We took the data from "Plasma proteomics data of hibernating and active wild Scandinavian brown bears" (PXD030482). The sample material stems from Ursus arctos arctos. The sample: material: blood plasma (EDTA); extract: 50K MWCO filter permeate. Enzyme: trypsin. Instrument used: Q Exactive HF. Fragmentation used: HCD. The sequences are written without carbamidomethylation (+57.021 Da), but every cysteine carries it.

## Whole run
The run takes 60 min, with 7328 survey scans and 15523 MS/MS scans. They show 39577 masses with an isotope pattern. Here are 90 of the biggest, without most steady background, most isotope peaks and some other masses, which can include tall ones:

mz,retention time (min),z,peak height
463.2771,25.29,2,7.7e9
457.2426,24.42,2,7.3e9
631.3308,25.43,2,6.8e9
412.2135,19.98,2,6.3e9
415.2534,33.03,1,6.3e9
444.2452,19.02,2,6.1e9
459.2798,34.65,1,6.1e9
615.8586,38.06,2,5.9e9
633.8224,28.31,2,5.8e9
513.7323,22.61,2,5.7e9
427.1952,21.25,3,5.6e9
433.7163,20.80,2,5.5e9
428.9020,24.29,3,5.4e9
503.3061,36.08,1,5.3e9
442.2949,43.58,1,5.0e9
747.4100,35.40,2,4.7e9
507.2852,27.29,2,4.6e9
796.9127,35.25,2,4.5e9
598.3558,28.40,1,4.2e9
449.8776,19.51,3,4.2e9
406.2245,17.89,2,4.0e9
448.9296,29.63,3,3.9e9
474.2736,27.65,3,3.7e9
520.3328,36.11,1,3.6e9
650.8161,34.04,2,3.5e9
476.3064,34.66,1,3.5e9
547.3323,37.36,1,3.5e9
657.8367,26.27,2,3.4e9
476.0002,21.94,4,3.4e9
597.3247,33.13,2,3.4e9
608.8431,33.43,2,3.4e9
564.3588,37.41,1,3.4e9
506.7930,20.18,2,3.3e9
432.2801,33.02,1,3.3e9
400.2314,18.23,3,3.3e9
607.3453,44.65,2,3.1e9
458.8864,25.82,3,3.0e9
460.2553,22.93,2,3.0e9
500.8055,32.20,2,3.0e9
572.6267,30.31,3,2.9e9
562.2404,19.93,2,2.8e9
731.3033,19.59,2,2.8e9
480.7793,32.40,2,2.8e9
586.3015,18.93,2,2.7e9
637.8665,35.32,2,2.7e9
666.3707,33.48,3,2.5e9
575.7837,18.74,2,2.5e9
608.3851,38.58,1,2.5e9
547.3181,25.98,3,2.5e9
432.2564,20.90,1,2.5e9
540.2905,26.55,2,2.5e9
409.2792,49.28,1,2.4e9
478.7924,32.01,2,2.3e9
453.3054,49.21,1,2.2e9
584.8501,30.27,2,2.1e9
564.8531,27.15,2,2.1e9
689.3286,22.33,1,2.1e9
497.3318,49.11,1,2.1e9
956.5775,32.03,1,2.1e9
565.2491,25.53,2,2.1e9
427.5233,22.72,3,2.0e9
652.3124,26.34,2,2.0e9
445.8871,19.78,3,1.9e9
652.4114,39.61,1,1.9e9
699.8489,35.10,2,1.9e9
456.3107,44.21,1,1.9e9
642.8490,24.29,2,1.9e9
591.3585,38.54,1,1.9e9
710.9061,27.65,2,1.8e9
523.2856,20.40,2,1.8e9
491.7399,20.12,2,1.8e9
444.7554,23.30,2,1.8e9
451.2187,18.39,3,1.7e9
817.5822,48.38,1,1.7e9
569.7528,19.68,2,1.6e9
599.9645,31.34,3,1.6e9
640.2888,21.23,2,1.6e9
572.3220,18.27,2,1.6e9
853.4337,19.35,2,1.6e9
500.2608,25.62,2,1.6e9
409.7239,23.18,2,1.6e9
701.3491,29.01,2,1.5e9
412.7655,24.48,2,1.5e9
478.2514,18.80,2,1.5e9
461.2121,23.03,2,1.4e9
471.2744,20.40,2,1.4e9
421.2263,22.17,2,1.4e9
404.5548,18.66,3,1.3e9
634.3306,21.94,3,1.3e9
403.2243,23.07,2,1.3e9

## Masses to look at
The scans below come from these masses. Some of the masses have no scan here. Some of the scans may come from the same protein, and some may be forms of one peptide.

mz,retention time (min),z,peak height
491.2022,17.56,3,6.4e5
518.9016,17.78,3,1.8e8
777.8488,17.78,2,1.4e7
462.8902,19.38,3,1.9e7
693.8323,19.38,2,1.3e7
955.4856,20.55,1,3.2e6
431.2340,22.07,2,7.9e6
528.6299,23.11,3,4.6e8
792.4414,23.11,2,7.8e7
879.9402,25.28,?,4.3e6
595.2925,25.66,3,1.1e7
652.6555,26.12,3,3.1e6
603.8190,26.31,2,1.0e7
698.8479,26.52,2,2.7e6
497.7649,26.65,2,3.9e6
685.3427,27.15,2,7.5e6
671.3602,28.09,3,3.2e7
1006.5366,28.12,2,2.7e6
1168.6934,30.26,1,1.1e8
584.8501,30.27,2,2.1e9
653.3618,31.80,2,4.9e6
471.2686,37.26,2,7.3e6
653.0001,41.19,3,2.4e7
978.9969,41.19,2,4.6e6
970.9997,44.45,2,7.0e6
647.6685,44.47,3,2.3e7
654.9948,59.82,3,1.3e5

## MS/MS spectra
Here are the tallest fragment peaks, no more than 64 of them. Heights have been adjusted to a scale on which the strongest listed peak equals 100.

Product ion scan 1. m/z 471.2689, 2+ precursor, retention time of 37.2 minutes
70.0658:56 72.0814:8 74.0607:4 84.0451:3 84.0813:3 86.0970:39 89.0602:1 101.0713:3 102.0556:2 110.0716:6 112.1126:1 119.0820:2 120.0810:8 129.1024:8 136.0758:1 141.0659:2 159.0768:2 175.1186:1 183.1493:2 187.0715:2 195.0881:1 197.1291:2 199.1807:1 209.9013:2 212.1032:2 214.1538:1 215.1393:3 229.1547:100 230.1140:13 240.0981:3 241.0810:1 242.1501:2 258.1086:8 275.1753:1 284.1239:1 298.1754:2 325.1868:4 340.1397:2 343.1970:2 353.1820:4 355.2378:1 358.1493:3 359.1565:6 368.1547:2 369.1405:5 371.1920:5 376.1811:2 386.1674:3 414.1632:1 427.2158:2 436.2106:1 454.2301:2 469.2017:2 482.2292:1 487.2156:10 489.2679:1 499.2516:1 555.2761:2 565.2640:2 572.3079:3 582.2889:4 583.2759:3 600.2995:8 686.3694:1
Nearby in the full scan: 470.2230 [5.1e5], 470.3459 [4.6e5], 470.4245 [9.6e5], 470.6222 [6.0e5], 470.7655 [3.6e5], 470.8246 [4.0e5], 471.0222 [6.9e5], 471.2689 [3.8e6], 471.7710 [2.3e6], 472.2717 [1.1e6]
Proposed sequence: TQEQLIPL
Certainty: 95%
Source protein: Apolipoprotein A-II (APOA2, A0A384CVS6, Ursus maritimus)
Explained peaks: 70.0658 is immonium P, 74.0607 is a1, 84.0451 is immonium E-18, 86.0970 is immonium L/I, 101.0713 is immonium Q, 102.0556 is immonium E, 212.1032 is b2-18, 214.1538 is int(QL-28), 229.1547 is y2, 230.1140 is b2, 240.0981 is int(QE-18), 242.1501 is int(QL), 258.1086 is int(QE), 353.1820 is int(EQL-18), 359.1565 is b3, 368.1547 is int(QEQ-18), 371.1920 is int(EQL), 386.1674 is int(QEQ), 469.2017 is b4-18, 487.2156 is b4, 499.2516 is int(QEQL), 572.3079 is a5, 582.2889 is b5-18, 583.2759 is b5-17, 600.2995 is b5

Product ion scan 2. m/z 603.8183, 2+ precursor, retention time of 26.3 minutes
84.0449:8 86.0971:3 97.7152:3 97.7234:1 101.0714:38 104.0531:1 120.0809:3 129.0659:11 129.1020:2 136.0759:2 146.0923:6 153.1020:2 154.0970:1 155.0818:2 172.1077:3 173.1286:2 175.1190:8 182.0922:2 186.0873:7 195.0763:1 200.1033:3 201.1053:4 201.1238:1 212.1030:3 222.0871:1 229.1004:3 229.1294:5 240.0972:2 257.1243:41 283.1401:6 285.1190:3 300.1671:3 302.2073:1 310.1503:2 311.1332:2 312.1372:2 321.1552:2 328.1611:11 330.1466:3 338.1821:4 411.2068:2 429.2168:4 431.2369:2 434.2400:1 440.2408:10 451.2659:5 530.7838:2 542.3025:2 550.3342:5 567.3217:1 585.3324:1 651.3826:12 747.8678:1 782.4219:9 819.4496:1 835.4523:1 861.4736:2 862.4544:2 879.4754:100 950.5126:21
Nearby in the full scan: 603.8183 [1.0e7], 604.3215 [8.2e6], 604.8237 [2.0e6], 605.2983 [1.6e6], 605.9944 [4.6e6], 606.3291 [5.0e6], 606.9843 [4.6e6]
Proposed sequence: not identified

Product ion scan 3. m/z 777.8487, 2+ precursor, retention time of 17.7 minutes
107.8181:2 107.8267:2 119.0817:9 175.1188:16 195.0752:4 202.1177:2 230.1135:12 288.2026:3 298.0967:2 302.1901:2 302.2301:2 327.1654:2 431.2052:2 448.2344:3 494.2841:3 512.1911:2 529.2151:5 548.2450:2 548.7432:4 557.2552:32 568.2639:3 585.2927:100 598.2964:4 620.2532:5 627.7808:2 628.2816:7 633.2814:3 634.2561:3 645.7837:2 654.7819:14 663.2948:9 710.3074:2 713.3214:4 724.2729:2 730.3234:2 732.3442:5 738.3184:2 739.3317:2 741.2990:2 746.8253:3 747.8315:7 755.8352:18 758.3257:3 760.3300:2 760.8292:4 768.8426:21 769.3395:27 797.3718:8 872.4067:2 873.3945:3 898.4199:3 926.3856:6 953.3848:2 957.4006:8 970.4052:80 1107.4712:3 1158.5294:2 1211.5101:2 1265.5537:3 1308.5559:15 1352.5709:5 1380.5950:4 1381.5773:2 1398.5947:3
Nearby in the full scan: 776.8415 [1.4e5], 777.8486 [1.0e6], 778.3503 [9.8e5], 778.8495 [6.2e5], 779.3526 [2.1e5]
Proposed sequence: TQPDRCPDHCLR
Certainty: 99%
Source protein: Apolipoprotein A-II (APOA2, A0A384CVS6, Ursus maritimus)
Explained peaks: 175.1188 is y1, 202.1177 is a2, 230.1135 is b2, 288.2026 is y2, 298.0967 is int(HC), 327.1654 is b3, 431.2052 is y3-17, 448.2344 is y3, 529.2151 is int(PDRC), 548.2450 is y8-18^2, 548.7432 is y8-17^2, 557.2552 is y8^2, 568.2639 is y4-17, 585.2927 is y4, 598.2964 is b5, 634.2561 is b10^2, 654.7819 is y10-17^2, 663.2948 is y10^2, 741.2990 is b6-17, 758.3257 is b6, 768.8426 is precursor-18^2, 769.3395 is precursor-17^2, 797.3718 is y6, 953.3848 is b8-17, 957.4006 is y7, 970.4052 is b8, 1107.4712 is b9, 1211.5101 is y9-17, 1308.5559 is y10-17

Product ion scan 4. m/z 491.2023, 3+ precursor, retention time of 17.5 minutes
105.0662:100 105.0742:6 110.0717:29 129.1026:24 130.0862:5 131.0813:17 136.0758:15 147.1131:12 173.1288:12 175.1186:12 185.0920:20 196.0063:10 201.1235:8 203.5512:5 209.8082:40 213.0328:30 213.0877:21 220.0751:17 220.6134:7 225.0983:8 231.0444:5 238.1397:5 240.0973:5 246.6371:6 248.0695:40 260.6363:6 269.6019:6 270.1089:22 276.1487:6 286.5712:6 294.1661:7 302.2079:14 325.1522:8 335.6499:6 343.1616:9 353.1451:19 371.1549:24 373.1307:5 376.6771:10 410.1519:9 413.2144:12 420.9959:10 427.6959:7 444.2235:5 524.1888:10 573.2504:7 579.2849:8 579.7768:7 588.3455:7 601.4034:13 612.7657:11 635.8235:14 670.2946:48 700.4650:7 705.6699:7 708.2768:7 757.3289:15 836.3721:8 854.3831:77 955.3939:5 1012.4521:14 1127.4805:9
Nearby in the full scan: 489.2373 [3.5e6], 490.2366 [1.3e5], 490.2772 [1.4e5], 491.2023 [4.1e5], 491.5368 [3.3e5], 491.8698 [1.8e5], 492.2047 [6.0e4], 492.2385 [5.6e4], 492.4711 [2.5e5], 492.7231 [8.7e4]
Proposed sequence: SCPDGTPSPCHEK
Certainty: 99%
Source protein: Cartilage oligomeric matrix protein (COMP, A0A452SU76, Ursus americanus)
Explained peaks: 110.0717 is immonium H, 129.1026 is y1-18, 130.0862 is y1-17, 147.1131 is y1, 220.0751 is a2, 248.0695 is b2, 270.1089 is int(PDG), 335.6499 is y5^2, 343.1616 is int(GTPS), 371.1549 is int(PDGT), 413.2144 is y3, 427.6959 is y7^2, 524.1888 is int(PCHE), 573.2504 is y4, 612.7657 is y11^2, 670.2946 is y5, 708.2768 is int(PSPCHE), 757.3289 is y6, 836.3721 is y7-18, 854.3831 is y7, 1012.4521 is y9, 1127.4805 is y10

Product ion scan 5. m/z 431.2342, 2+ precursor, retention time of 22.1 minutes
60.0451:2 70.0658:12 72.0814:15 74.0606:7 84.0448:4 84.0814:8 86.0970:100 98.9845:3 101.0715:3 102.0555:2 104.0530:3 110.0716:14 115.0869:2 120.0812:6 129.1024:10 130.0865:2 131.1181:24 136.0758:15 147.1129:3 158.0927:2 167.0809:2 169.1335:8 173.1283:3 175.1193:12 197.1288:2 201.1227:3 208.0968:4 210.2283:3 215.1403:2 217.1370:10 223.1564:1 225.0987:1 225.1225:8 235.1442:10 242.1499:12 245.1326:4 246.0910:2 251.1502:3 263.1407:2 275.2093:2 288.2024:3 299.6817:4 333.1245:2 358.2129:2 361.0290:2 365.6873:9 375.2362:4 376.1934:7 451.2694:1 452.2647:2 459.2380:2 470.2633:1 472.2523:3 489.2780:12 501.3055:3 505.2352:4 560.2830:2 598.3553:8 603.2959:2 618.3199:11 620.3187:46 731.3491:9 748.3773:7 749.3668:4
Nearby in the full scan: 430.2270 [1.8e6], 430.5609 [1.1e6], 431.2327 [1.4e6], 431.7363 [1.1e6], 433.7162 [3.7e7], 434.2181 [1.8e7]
Proposed sequence: LQMNSLR
Certainty: 99%
Source protein: Ig-like domain-containing protein (A0A452Q8Q7, Ursus americanus)
Explained peaks: 60.0451 is immonium S, 84.0448 is immonium Q-17, 86.0970 is immonium L/I, 101.0715 is immonium Q, 104.0530 is immonium M, 158.0927 is y1-17, 173.1283 is int(SL-28), 175.1193 is y1, 201.1227 is int(SL), 225.1225 is b2-17, 242.1499 is b2, 246.0910 is int(MN), 288.2024 is y2, 333.1245 is int(MNS), 358.2129 is y3-17, 365.6873 is y6-18^2, 375.2362 is y3, 472.2523 is y4-17, 489.2780 is y4, 603.2959 is y5-17, 620.3187 is y5, 731.3491 is y6-17, 748.3773 is y6

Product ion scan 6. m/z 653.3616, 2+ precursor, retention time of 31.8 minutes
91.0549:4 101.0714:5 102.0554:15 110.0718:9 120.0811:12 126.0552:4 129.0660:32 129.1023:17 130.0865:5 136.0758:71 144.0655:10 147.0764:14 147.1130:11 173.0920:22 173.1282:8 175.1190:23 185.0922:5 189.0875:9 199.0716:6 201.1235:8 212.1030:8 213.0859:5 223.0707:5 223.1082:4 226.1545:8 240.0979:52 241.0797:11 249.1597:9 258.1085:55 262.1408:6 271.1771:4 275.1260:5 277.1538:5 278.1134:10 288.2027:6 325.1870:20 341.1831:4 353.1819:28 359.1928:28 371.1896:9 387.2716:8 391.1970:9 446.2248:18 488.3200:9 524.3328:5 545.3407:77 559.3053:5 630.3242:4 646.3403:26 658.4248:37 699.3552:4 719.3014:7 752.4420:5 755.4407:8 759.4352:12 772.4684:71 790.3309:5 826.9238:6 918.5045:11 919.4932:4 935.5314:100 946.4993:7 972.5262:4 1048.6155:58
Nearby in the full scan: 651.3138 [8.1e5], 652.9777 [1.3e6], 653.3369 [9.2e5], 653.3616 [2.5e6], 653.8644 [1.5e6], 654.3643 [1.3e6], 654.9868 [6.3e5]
Proposed sequence: EQIYNIGTVLR
Certainty: 99%
Source protein: Complement component 4 binding protein alpha (A0A452S6A7, Ursus americanus)
Explained peaks: 101.0714 is immonium Q, 102.0554 is a1, 136.0758 is immonium Y, 173.1282 is int(TV-28), 175.1190 is y1, 201.1235 is int(TV), 240.0979 is b2-18, 241.0797 is b2-17, 249.1597 is int(IY-28), 258.1085 is b2, 271.1771 is y2-17, 277.1538 is int(IY), 278.1134 is int(YN), 288.2027 is y2, 353.1819 is b3-18, 371.1896 is b3, 387.2716 is y3, 391.1970 is int(IYN), 488.3200 is y4, 545.3407 is y5, 658.4248 is y6, 755.4407 is y7-17, 772.4684 is y7, 918.5045 is y8-17, 935.5314 is y8, 1048.6155 is y9

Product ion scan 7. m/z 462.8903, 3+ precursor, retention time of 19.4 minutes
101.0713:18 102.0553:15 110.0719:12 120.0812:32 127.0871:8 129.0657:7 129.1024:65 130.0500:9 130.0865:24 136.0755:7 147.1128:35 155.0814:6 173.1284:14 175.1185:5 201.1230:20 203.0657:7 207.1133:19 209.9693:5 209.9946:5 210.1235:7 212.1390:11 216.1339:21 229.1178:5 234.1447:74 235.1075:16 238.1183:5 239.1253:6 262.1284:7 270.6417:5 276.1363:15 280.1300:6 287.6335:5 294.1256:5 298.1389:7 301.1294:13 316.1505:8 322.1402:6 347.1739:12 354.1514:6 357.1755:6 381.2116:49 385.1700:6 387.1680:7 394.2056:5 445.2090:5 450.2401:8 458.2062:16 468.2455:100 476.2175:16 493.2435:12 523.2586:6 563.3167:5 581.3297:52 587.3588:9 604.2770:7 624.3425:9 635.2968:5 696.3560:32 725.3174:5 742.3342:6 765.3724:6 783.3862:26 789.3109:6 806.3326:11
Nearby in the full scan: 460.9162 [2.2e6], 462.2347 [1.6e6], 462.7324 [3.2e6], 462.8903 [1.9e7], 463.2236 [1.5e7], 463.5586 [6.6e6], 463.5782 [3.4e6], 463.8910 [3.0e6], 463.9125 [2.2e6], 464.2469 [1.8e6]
Proposed sequence: M[Oxidation]KAEQSDLSFSK
Certainty: 99%
Source protein: Beta-2-microglobulin (B2M, A0A452RW07, Ursus americanus)
Explained peaks: 101.0713 is immonium Q, 102.0553 is immonium E, 120.0812 is immonium F, 129.1024 is y1-18, 130.0865 is y1-17, 147.1128 is y1, 173.1284 is int(LS-28), 201.1230 is int(LS), 203.0657 is int(SD), 207.1133 is int(SF-28), 212.1390 is b2-64, 216.1339 is y2-18, 229.1178 is int(DL), 234.1447 is y2, 235.1075 is int(SF), 276.1363 is b2, 294.1256 is b5-17^2, 298.1389 is int(SDL-18), 316.1505 is int(SDL), 322.1402 is int(SFS), 347.1739 is b3, 381.2116 is y3, 450.2401 is y4-18, 458.2062 is b4-18, 468.2455 is y4, 476.2175 is b4, 563.3167 is y5-18, 581.3297 is y5, 604.2770 is b5, 696.3560 is y6, 742.3342 is b7-64, 765.3724 is y7-18, 783.3862 is y7, 789.3109 is b7-17, 806.3326 is b7

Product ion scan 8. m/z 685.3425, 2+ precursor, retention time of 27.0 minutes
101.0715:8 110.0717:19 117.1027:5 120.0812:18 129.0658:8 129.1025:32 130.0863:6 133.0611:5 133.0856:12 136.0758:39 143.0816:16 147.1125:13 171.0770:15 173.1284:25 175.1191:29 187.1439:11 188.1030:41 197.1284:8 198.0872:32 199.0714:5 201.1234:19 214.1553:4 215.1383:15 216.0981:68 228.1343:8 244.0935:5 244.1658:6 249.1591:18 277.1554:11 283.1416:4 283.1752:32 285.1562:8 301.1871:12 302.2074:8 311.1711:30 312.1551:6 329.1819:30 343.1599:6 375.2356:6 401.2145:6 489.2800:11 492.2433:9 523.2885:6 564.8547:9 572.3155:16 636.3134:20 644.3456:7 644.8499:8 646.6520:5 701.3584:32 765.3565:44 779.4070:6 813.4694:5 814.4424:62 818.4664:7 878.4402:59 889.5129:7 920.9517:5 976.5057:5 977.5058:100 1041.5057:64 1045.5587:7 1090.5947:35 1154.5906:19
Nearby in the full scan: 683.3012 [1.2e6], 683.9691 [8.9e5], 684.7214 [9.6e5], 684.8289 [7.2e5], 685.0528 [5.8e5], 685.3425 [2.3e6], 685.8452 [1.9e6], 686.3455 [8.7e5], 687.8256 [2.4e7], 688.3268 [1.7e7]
Against scan 5, the neutral mass is about 508.22 Da heavier. Recurring here: that scan's y1, y3 and y4.
Proposed sequence: NTLYLQ[Deamidated]M[Oxidation]NSLR
Certainty: 98%
Source protein: Ig-like domain-containing protein (A0A452Q8Q7, Ursus americanus)
Explained peaks: 136.0758 is immonium Y, 173.1284 is int(SL-28), 175.1191 is y1, 187.1439 is int(TL-28), 188.1030 is a2, 197.1284 is int(TL-18), 198.0872 is b2-18, 199.0714 is b2-17, 201.1234 is int(SL), 215.1383 is int(TL), 216.0981 is b2, 249.1591 is int(LY-28), 277.1554 is int(LY), 301.1871 is a3, 311.1711 is b3-18, 312.1551 is b3-17, 329.1819 is b3, 375.2356 is y3, 489.2800 is y4, 492.2433 is b4, 572.3155 is y5-64, 636.3134 is y5, 701.3584 is y6-64, 765.3565 is y6, 814.4424 is y7-64, 878.4402 is y7, 977.5058 is y8-64, 1041.5057 is y8, 1090.5947 is y9-64, 1154.5906 is y9

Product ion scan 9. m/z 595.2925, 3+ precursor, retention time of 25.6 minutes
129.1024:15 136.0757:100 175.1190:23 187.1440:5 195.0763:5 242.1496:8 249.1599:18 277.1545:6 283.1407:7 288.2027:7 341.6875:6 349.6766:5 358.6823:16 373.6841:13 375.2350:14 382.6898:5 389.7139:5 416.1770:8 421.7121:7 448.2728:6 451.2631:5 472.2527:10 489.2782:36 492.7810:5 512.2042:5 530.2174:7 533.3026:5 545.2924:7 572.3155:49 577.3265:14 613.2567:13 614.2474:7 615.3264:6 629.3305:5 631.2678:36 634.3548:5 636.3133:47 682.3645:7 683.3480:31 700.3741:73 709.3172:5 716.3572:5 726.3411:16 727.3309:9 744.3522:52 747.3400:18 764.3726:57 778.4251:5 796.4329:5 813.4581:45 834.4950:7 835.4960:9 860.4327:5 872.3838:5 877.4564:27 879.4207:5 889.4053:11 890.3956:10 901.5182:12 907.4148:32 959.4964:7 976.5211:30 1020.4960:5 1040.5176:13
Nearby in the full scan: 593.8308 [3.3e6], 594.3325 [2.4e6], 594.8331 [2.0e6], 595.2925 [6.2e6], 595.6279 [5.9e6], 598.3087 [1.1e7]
Against scan 8, this peptide measures about 414.19 Da heavier. Recurring here: that scan's y1, y3, y4 and y5.
Proposed sequence: DN[Deamidated]GKNTLYLQM[Oxidation]NSLR
Certainty: 95%
Source protein: Ig-like domain-containing protein (A0A452Q8Q7, Ursus americanus)
Explained peaks: 136.0757 is immonium Y, 175.1190 is y1, 242.1496 is int(LQ), 249.1599 is int(LY-28), 277.1545 is int(LY), 288.2027 is y2, 373.6841 is y6-18^2, 375.2350 is y3, 382.6898 is y6^2, 416.1770 is b4, 472.2527 is y4-17, 489.2782 is y4, 530.2174 is b5, 572.3155 is y5-64, 613.2567 is b6-18, 614.2474 is b6-17, 631.2678 is b6, 636.3133 is y5, 700.3741 is y6-64, 716.3572 is a7, 726.3411 is b7-18, 727.3309 is b7-17, 744.3522 is b7, 747.3400 is y6-17, 764.3726 is y6, 813.4581 is y7-64, 860.4327 is y7-17, 877.4564 is y7, 879.4207 is a8, 889.4053 is b8-18, 890.3956 is b8-17, 907.4148 is b8, 976.5211 is y8-64, 1020.4960 is b9, 1040.5176 is y8

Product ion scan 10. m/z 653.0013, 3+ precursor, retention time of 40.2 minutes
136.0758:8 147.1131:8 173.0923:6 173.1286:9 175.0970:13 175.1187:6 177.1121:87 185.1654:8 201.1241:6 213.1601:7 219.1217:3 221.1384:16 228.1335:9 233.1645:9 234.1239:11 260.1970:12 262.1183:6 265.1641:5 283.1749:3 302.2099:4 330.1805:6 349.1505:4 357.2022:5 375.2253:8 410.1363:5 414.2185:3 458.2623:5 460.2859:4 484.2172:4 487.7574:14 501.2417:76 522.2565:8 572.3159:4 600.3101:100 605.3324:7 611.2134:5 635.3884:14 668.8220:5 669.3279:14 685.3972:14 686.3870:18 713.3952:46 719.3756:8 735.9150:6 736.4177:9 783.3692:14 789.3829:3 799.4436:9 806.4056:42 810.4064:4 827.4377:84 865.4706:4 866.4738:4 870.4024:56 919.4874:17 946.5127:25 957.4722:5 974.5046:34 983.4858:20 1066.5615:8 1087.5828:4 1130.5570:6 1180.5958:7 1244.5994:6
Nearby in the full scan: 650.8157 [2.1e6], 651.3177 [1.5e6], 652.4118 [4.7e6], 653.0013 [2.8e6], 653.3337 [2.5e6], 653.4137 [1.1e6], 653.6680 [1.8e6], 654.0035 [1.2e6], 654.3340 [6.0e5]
Proposed sequence: RAGTDVINFLSNFM[Oxidation]DLK
Certainty: 99%
Source protein: Apolipoprotein A-II (APOA2, A0A384CVS6, Ursus maritimus)
Explained peaks: 147.1131 is y1, 173.1286 is int(LS-28), 185.1654 is int(VI-28), 201.1241 is int(LS), 213.1601 is int(VI), 228.1335 is int(IN), 234.1239 is int(NF-28), 260.1970 is y2, 262.1183 is int(NF), 349.1505 is int(SNF), 357.2022 is b7^2, 375.2253 is y3, 410.1363 is int(FM[Oxidation]D), 414.2185 is b8^2, 458.2623 is y4-64, 484.2172 is b5-17, 487.7574 is b9^2, 501.2417 is b5, 522.2565 is y4, 572.3159 is a6, 600.3101 is b6, 605.3324 is y5-64, 669.3279 is y5, 685.3972 is a7, 713.3952 is b7, 719.3756 is y6-64, 783.3692 is y6, 799.4436 is a8, 806.4056 is y7-64, 810.4064 is b8-17, 827.4377 is b8, 870.4024 is y7, 919.4874 is y8-64, 946.5127 is a9, 957.4722 is b9-17, 974.5046 is b9, 983.4858 is y8, 1066.5615 is y9-64, 1087.5828 is b10, 1130.5570 is y9, 1180.5958 is y10-64, 1244.5994 is y10

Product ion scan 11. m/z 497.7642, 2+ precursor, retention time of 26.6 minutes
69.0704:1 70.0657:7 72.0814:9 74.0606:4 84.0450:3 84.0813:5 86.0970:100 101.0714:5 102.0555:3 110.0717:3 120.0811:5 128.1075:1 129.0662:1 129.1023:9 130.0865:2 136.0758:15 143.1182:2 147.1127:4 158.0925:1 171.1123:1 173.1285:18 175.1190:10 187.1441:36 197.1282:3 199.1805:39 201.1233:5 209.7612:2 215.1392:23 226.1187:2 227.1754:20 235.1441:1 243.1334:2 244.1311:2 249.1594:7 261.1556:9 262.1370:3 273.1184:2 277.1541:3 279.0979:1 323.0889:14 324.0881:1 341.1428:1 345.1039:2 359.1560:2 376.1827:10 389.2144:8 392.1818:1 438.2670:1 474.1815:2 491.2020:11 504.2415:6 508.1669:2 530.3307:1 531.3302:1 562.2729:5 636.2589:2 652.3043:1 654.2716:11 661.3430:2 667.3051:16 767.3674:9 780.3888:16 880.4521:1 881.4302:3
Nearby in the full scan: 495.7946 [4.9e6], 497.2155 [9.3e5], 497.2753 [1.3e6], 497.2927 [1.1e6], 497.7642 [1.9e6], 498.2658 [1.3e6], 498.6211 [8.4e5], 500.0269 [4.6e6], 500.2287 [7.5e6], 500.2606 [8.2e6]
Proposed sequence: LLIYDNDK isolated at M+1
Certainty: 90%
Source protein: Ig-like domain-containing protein (A0A452QHI1, Ursus americanus)
Explained peaks: 84.0813 is immonium K-17, 86.0970 is immonium L/I, 129.1023 is y1-18, 130.0865 is y1-17, 136.0758 is immonium Y, 147.1127 is y1, 199.1805 is a2, 227.1754 is b2, 244.1311 is y2-18, 249.1594 is int(IY-28), 262.1370 is y2, 277.1541 is int(IY), 279.0979 is int(YD), 345.1039 is int(DND), 359.1560 is y3-17, 376.1827 is y3, 392.1818 is int(IYD), 474.1815 is y4-17, 491.2020 is y4, 508.1669 is int(YDND), 636.2589 is y5-18, 654.2716 is y5, 767.3674 is y6, 880.4521 is y7

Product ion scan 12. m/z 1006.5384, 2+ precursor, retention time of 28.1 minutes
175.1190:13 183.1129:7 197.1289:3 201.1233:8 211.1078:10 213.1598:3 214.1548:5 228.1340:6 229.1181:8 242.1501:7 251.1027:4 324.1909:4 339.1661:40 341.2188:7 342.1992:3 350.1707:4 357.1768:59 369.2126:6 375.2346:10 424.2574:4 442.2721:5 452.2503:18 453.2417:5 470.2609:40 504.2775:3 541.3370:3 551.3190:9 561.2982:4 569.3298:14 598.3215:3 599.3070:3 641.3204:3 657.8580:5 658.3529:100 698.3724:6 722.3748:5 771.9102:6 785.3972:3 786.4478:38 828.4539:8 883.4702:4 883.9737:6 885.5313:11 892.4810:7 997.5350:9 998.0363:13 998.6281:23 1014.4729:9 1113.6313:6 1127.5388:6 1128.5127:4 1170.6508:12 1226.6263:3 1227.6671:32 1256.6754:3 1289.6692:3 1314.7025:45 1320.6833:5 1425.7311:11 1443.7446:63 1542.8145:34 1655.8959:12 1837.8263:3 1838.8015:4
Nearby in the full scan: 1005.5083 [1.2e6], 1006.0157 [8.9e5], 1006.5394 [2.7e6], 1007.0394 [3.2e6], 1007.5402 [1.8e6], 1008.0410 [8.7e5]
Proposed sequence: EVQLVESEGDLVKPGGSLR
Certainty: 90%
Source protein: a variant or close relative of Ig-like domain-containing protein (A0A452Q8Q7, Ursus americanus)
Explained peaks: 175.1190 is y1, 201.1233 is a2, 211.1078 is b2-18, 213.1598 is int(LV), 214.1548 is int(QL-28), 228.1340 is int(VQ), 229.1181 is b2, 242.1501 is int(QL), 339.1661 is b3-18, 341.2188 is int(VQL), 357.1768 is b3, 375.2346 is y3, 452.2503 is b4-18, 470.2609 is b4, 541.3370 is a5, 551.3190 is b5-18, 569.3298 is b5, 657.8580 is y13^2, 698.3724 is b6, 722.3748 is y14^2, 771.9102 is y15^2, 785.3972 is b7, 828.4539 is y16^2, 883.4702 is y17-18^2, 883.9737 is y17-17^2, 892.4810 is y17^2, 997.5350 is precursor-18^2, 998.0363 is precursor-18^2 13C, 1227.6671 is y12, 1314.7025 is y13, 1425.7311 is y14-18, 1443.7446 is y14, 1542.8145 is y15, 1655.8959 is y16

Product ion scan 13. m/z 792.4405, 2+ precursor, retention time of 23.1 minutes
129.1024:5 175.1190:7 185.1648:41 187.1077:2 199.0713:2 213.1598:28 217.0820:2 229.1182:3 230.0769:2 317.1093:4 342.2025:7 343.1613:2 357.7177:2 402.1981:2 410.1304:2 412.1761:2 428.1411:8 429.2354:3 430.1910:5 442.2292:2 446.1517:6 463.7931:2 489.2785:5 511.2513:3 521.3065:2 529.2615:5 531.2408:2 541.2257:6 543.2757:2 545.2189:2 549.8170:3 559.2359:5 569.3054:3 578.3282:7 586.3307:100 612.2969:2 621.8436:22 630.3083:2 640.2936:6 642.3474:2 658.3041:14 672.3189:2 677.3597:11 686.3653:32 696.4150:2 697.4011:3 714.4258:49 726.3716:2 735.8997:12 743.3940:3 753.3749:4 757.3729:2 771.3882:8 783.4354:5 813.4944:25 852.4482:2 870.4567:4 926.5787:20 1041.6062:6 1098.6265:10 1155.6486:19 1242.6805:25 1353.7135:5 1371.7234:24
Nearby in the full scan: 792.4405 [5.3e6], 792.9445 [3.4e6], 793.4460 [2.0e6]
Proposed sequence: LVESGGDLVKPGGSLR
Certainty: 99%
Source protein: Ig-like domain-containing protein (A0A452Q8Q7, Ursus americanus)
Explained peaks: 175.1190 is y1, 185.1648 is a2, 199.0713 is int(ES-18), 213.1598 is b2, 217.0820 is int(ES), 229.1182 is int(VE), 230.0769 is int(GGD), 317.1093 is int(SGGD), 342.2025 is b3, 343.1613 is int(GGDL), 429.2354 is b4, 463.7931 is y9^2, 489.2785 is y5, 521.3065 is y10^2, 543.2757 is b6, 549.8170 is y11^2, 569.3054 is y6-17, 578.3282 is y12^2, 586.3307 is y6, 621.8436 is y13^2, 630.3083 is a7, 640.2936 is b7-18, 658.3041 is b7, 677.3597 is y14-18^2, 686.3653 is y14^2, 696.4150 is y7-18, 697.4011 is y7-17, 714.4258 is y7, 735.8997 is y15^2, 743.3940 is a8, 753.3749 is b8-18, 771.3882 is b8, 783.4354 is precursor-18^2, 813.4944 is y8, 852.4482 is b9-18, 870.4567 is b9, 926.5787 is y9, 1041.6062 is y10, 1098.6265 is y11, 1155.6486 is y12, 1242.6805 is y13, 1353.7135 is y14-18, 1371.7234 is y14

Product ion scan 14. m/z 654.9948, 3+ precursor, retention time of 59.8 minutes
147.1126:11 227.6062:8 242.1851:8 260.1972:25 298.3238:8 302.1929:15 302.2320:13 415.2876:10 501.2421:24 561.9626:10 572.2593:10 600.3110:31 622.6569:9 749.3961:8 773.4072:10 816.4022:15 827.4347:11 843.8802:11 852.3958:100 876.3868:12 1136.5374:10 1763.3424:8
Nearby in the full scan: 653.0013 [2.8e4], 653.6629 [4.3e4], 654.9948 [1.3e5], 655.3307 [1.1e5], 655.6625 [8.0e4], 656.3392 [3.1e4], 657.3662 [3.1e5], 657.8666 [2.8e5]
Proposed sequence: RAGTDVINFLSNFMDLK with a sodium ion in place of a proton (+21.982 Da) (unlocalised)
Certainty: 40%
Source protein: Apolipoprotein A-II (APOA2, A0A384CVS6, Ursus maritimus), if the peptide is right
Explained peaks: 147.1126 is y1, 242.1851 is y2-18, 260.1972 is y2, 501.2421 is b5, 600.3110 is b6, 827.4347 is b8, 843.8802 is b15-17^2, 852.3958 is b15^2, 876.3868 is y7, 1136.5374 is y9

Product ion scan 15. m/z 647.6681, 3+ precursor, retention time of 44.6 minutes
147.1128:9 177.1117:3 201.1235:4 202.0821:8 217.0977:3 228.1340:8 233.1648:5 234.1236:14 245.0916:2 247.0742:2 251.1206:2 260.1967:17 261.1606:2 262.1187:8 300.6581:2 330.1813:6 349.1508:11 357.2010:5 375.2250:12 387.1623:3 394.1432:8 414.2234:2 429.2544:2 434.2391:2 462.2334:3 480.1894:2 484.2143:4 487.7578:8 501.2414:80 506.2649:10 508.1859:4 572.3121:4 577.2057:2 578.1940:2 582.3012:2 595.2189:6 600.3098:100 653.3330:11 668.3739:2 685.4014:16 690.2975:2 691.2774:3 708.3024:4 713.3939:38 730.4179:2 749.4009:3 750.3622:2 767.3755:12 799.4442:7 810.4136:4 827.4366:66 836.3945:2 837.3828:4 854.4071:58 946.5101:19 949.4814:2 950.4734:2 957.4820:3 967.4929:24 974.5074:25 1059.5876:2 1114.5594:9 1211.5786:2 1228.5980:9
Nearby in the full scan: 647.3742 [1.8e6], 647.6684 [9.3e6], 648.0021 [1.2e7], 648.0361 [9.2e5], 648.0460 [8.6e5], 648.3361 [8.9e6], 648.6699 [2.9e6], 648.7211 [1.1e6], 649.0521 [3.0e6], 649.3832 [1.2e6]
Compared with scan 10, the neutral mass is about 16.00 Da lighter. Recurring here: scan 10's b7^2, b8, b8^2, b9, b9^2, y1, y2 and y3. Shifted by that mass: that scan's y4 to 506.2649, y5 to 653.3330, y6 to 767.3755, y7 to 854.4071, y8 to 967.4929.
Proposed sequence: RAGTDVINFLSNFMDLK
Certainty: 99%
Source protein: Apolipoprotein A-II (APOA2, A0A384CVS6, Ursus maritimus)
Explained peaks: 147.1128 is y1, 201.1235 is int(LS), 202.0821 is int(SN), 228.1340 is int(IN), 233.1648 is int(FL-28), 234.1236 is int(NF-28), 247.0742 is int(MD), 260.1967 is y2, 261.1606 is int(FL), 262.1187 is int(NF), 300.6581 is b6^2, 349.1508 is int(SNF), 357.2010 is b7^2, 375.2250 is y3, 394.1432 is int(FMD), 414.2234 is b8^2, 462.2334 is int(NFLS), 480.1894 is int(SNFM), 484.2143 is b5-17, 487.7578 is b9^2, 501.2414 is b5, 506.2649 is y4, 508.1859 is int(NFMD), 572.3121 is a6, 582.3012 is b6-18, 600.3098 is b6, 653.3330 is y5, 685.4014 is a7, 713.3939 is b7, 767.3755 is y6, 799.4442 is a8, 810.4136 is b8-17, 827.4366 is b8, 836.3945 is y7-18, 837.3828 is y7-17, 854.4071 is y7, 946.5101 is a9, 949.4814 is y8-18, 950.4734 is y8-17, 957.4820 is b9-17, 967.4929 is y8, 974.5074 is b9, 1114.5594 is y9, 1211.5786 is y10-17, 1228.5980 is y10

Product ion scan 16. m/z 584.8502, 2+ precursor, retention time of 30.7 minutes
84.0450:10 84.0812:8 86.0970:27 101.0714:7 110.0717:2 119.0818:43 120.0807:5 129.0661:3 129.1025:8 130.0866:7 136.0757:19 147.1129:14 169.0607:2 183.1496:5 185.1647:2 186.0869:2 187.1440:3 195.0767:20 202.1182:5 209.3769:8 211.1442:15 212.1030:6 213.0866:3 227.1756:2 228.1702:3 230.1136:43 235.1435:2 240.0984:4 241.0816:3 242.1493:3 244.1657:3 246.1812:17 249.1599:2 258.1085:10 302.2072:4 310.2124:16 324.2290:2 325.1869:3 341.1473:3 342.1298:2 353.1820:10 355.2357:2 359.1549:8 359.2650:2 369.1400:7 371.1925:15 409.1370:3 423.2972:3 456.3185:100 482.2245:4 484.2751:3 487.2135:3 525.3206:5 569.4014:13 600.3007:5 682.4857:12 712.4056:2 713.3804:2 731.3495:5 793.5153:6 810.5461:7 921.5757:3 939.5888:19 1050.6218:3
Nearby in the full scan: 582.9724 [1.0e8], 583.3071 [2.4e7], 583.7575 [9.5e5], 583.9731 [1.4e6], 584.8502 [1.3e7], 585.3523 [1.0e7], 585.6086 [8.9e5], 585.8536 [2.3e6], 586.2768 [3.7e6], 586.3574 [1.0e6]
Compared with scan 1, this peptide measures about 227.16 Da heavier. The peaks in common include that scan's b2, b3, b4 and b5. Moved by the same mass: scan 1's y2 to 456.3185 (y4 here).
Proposed sequence: TQEQLIPLVK
Certainty: 99%
Source protein: Apolipoprotein A-II (APOA2, A0A384CVS6, Ursus maritimus)
Explained peaks: 84.0450 is immonium E-18, 84.0812 is immonium K-17, 86.0970 is immonium L/I, 101.0714 is immonium Q, 129.1025 is y1-18, 130.0866 is y1-17, 147.1129 is y1, 183.1496 is int(IP-28), 202.1182 is a2, 211.1442 is int(IP), 212.1030 is b2-18, 213.0866 is b2-17, 227.1756 is int(LI), 228.1702 is y2-18, 230.1136 is b2, 240.0984 is int(QE-18), 242.1493 is int(QL), 246.1812 is y2, 258.1085 is int(QE), 310.2124 is int(PLV), 324.2290 is int(LIP), 341.1473 is b3-18, 342.1298 is b3-17, 353.1820 is int(EQL-18), 355.2357 is int(QLI), 359.1549 is b3, 359.2650 is y3, 371.1925 is int(EQL), 423.2972 is int(IPLV), 456.3185 is y4, 484.2751 is int(EQLI), 487.2135 is b4, 525.3206 is y9-18^2, 569.4014 is y5, 600.3007 is b5, 682.4857 is y6, 713.3804 is b6, 793.5153 is y7-17, 810.5461 is y7, 921.5757 is y8-18, 939.5888 is y8, 1050.6218 is y9-17

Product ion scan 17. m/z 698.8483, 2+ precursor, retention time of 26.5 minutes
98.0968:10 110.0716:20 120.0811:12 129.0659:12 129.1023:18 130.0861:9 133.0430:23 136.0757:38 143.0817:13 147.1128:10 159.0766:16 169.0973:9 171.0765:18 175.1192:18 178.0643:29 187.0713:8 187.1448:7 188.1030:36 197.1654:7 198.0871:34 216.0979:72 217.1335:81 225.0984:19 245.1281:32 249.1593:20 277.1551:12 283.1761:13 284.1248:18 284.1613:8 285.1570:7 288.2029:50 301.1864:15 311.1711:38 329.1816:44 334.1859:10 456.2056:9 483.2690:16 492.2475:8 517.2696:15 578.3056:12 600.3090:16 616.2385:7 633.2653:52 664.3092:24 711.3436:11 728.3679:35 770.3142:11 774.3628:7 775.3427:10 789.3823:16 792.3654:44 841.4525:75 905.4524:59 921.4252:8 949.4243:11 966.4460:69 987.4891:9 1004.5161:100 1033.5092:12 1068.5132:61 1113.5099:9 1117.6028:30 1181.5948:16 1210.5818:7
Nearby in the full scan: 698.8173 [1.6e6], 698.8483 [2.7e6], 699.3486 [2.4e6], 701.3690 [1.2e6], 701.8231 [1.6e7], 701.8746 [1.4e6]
Compared with scan 8, the neutral mass is about 27.01 Da heavier. Recurring here: that scan's b2, b3, b4 and y1. Moved by the same mass: that scan's y6 to 792.3654, y7 to 905.4524, y8 to 1068.5132, y9 to 1181.5948.
Proposed sequence: NTLYLQM[Oxidation]NS[Formyl]LR
Certainty: 85%
Source protein: Ig-like domain-containing protein (A0A452Q8Q7, Ursus americanus)
Explained peaks: 136.0757 is immonium Y, 175.1192 is y1, 188.1030 is a2, 198.0871 is b2-18, 216.0979 is b2, 288.2029 is y2, 301.1864 is a3, 311.1711 is b3-18, 329.1816 is b3, 492.2475 is b4, 517.2696 is y4, 600.3090 is y5-64, 664.3092 is y5, 728.3679 is y6-64, 774.3628 is y6-18, 775.3427 is y6-17, 792.3654 is y6, 841.4525 is y7-64, 905.4524 is y7, 1004.5161 is y8-64, 1068.5132 is y8, 1117.6028 is y9-64, 1181.5948 is y9

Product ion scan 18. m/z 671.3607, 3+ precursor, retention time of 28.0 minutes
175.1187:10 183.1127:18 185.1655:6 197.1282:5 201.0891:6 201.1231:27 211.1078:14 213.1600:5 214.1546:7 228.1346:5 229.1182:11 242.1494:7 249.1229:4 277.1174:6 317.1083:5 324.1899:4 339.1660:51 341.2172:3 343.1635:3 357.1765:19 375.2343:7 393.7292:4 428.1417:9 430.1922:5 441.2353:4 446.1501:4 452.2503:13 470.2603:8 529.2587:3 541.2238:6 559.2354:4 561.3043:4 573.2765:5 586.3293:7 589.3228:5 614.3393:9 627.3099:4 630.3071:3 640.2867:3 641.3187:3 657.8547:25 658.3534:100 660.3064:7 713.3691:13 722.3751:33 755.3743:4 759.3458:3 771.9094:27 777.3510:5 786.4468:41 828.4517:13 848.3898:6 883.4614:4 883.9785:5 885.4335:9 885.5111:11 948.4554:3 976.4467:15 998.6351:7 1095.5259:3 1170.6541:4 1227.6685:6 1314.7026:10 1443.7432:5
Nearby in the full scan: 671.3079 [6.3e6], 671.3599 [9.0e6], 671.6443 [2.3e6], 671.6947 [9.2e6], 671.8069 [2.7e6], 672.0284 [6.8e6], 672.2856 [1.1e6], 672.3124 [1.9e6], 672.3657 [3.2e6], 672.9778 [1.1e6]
The same neutral mass as scan 12, in a different charge state and at about the same time. Shared peaks include scan 12's y3, y12, y13, y13^2, y14, y14^2, y15^2 and y16^2.
Proposed sequence: EVQLVESEGDLVKPGGSLR
Certainty: 99%
Source protein: a variant or close relative of Ig-like domain-containing protein (A0A452Q8Q7, Ursus americanus)
Explained peaks: 175.1187 is y1, 185.1655 is int(LV-28), 201.1231 is a2, 211.1078 is b2-18, 213.1600 is int(LV), 214.1546 is int(QL-28), 228.1346 is int(VQ), 229.1182 is b2, 242.1494 is int(QL), 339.1660 is b3-18, 341.2172 is int(VQL), 357.1765 is b3, 375.2343 is y3, 452.2503 is b4-18, 470.2603 is b4, 586.3293 is y6, 614.3393 is y12^2, 657.8547 is y13^2, 713.3691 is y14-18^2, 722.3751 is y14^2, 771.9094 is y15^2, 828.4517 is y16^2, 1227.6685 is y12, 1314.7026 is y13, 1443.7432 is y14

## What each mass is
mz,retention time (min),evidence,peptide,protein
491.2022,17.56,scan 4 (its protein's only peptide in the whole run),SCPDGTPSPCHEK,COMP (rests on one peptide)
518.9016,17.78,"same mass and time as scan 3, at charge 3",TQPDRCPDHCLR,APOA2
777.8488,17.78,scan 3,TQPDRCPDHCLR,APOA2
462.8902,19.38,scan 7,M[Oxidation]KAEQSDLSFSK,B2M
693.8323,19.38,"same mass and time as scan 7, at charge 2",M[Oxidation]KAEQSDLSFSK,B2M
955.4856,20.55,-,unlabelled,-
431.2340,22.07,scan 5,LQMNSLR,Ig-like domain-containing protein (A0A452Q8Q7)
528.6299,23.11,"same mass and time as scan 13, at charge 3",LVESGGDLVKPGGSLR,Ig-like domain-containing protein (A0A452Q8Q7)
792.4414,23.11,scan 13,LVESGGDLVKPGGSLR,Ig-like domain-containing protein (A0A452Q8Q7)
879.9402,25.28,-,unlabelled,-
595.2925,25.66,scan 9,DN[Deamidated]GKNTLYLQM[Oxidation]NSLR,Ig-like domain-containing protein (A0A452Q8Q7)
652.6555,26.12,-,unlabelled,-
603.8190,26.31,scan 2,unlabelled,-
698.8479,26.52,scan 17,NTLYLQM[Oxidation]NS[Formyl]LR,Ig-like domain-containing protein (A0A452Q8Q7)
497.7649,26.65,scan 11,LLIYDNDK isolated at M+1,Ig-like domain-containing protein (A0A452QHI1)
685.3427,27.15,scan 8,NTLYLQ[Deamidated]M[Oxidation]NSLR,Ig-like domain-containing protein (A0A452Q8Q7)
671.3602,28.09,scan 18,EVQLVESEGDLVKPGGSLR,a variant or close relative of Ig-like domain-containing protein (A0A452Q8Q7)
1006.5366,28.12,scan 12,EVQLVESEGDLVKPGGSLR,a variant or close relative of Ig-like domain-containing protein (A0A452Q8Q7)
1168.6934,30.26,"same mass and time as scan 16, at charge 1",TQEQLIPLVK,APOA2
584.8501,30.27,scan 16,TQEQLIPLVK,APOA2
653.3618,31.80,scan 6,EQIYNIGTVLR,Complement component 4 binding protein alpha (A0A452S6A7)
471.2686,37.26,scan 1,TQEQLIPL,APOA2
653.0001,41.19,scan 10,RAGTDVINFLSNFM[Oxidation]DLK,APOA2
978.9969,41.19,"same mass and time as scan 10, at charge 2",RAGTDVINFLSNFM[Oxidation]DLK,APOA2
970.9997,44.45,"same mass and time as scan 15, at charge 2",RAGTDVINFLSNFMDLK,APOA2
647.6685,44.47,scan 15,RAGTDVINFLSNFMDLK,APOA2
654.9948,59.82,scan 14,RAGTDVINFLSNFMDLK with a sodium ion in place of a proton (+21.982 Da); the site is not settled (only a guess),"APOA2, if the peptide is right"

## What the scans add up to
- Scans 1, 3, 10, 15 and 16: 4 peptides of Apolipoprotein A-II (APOA2, A0A384CVS6, Ursus maritimus). These scans cover residues 68-106 of its 111 residues. Scan 14 may belong here too.
- Scans 5, 8, 9, 12, 13, 17 and 18: 5 peptides of Ig-like domain-containing protein (A0A452Q8Q7, Ursus americanus) or of its close relatives.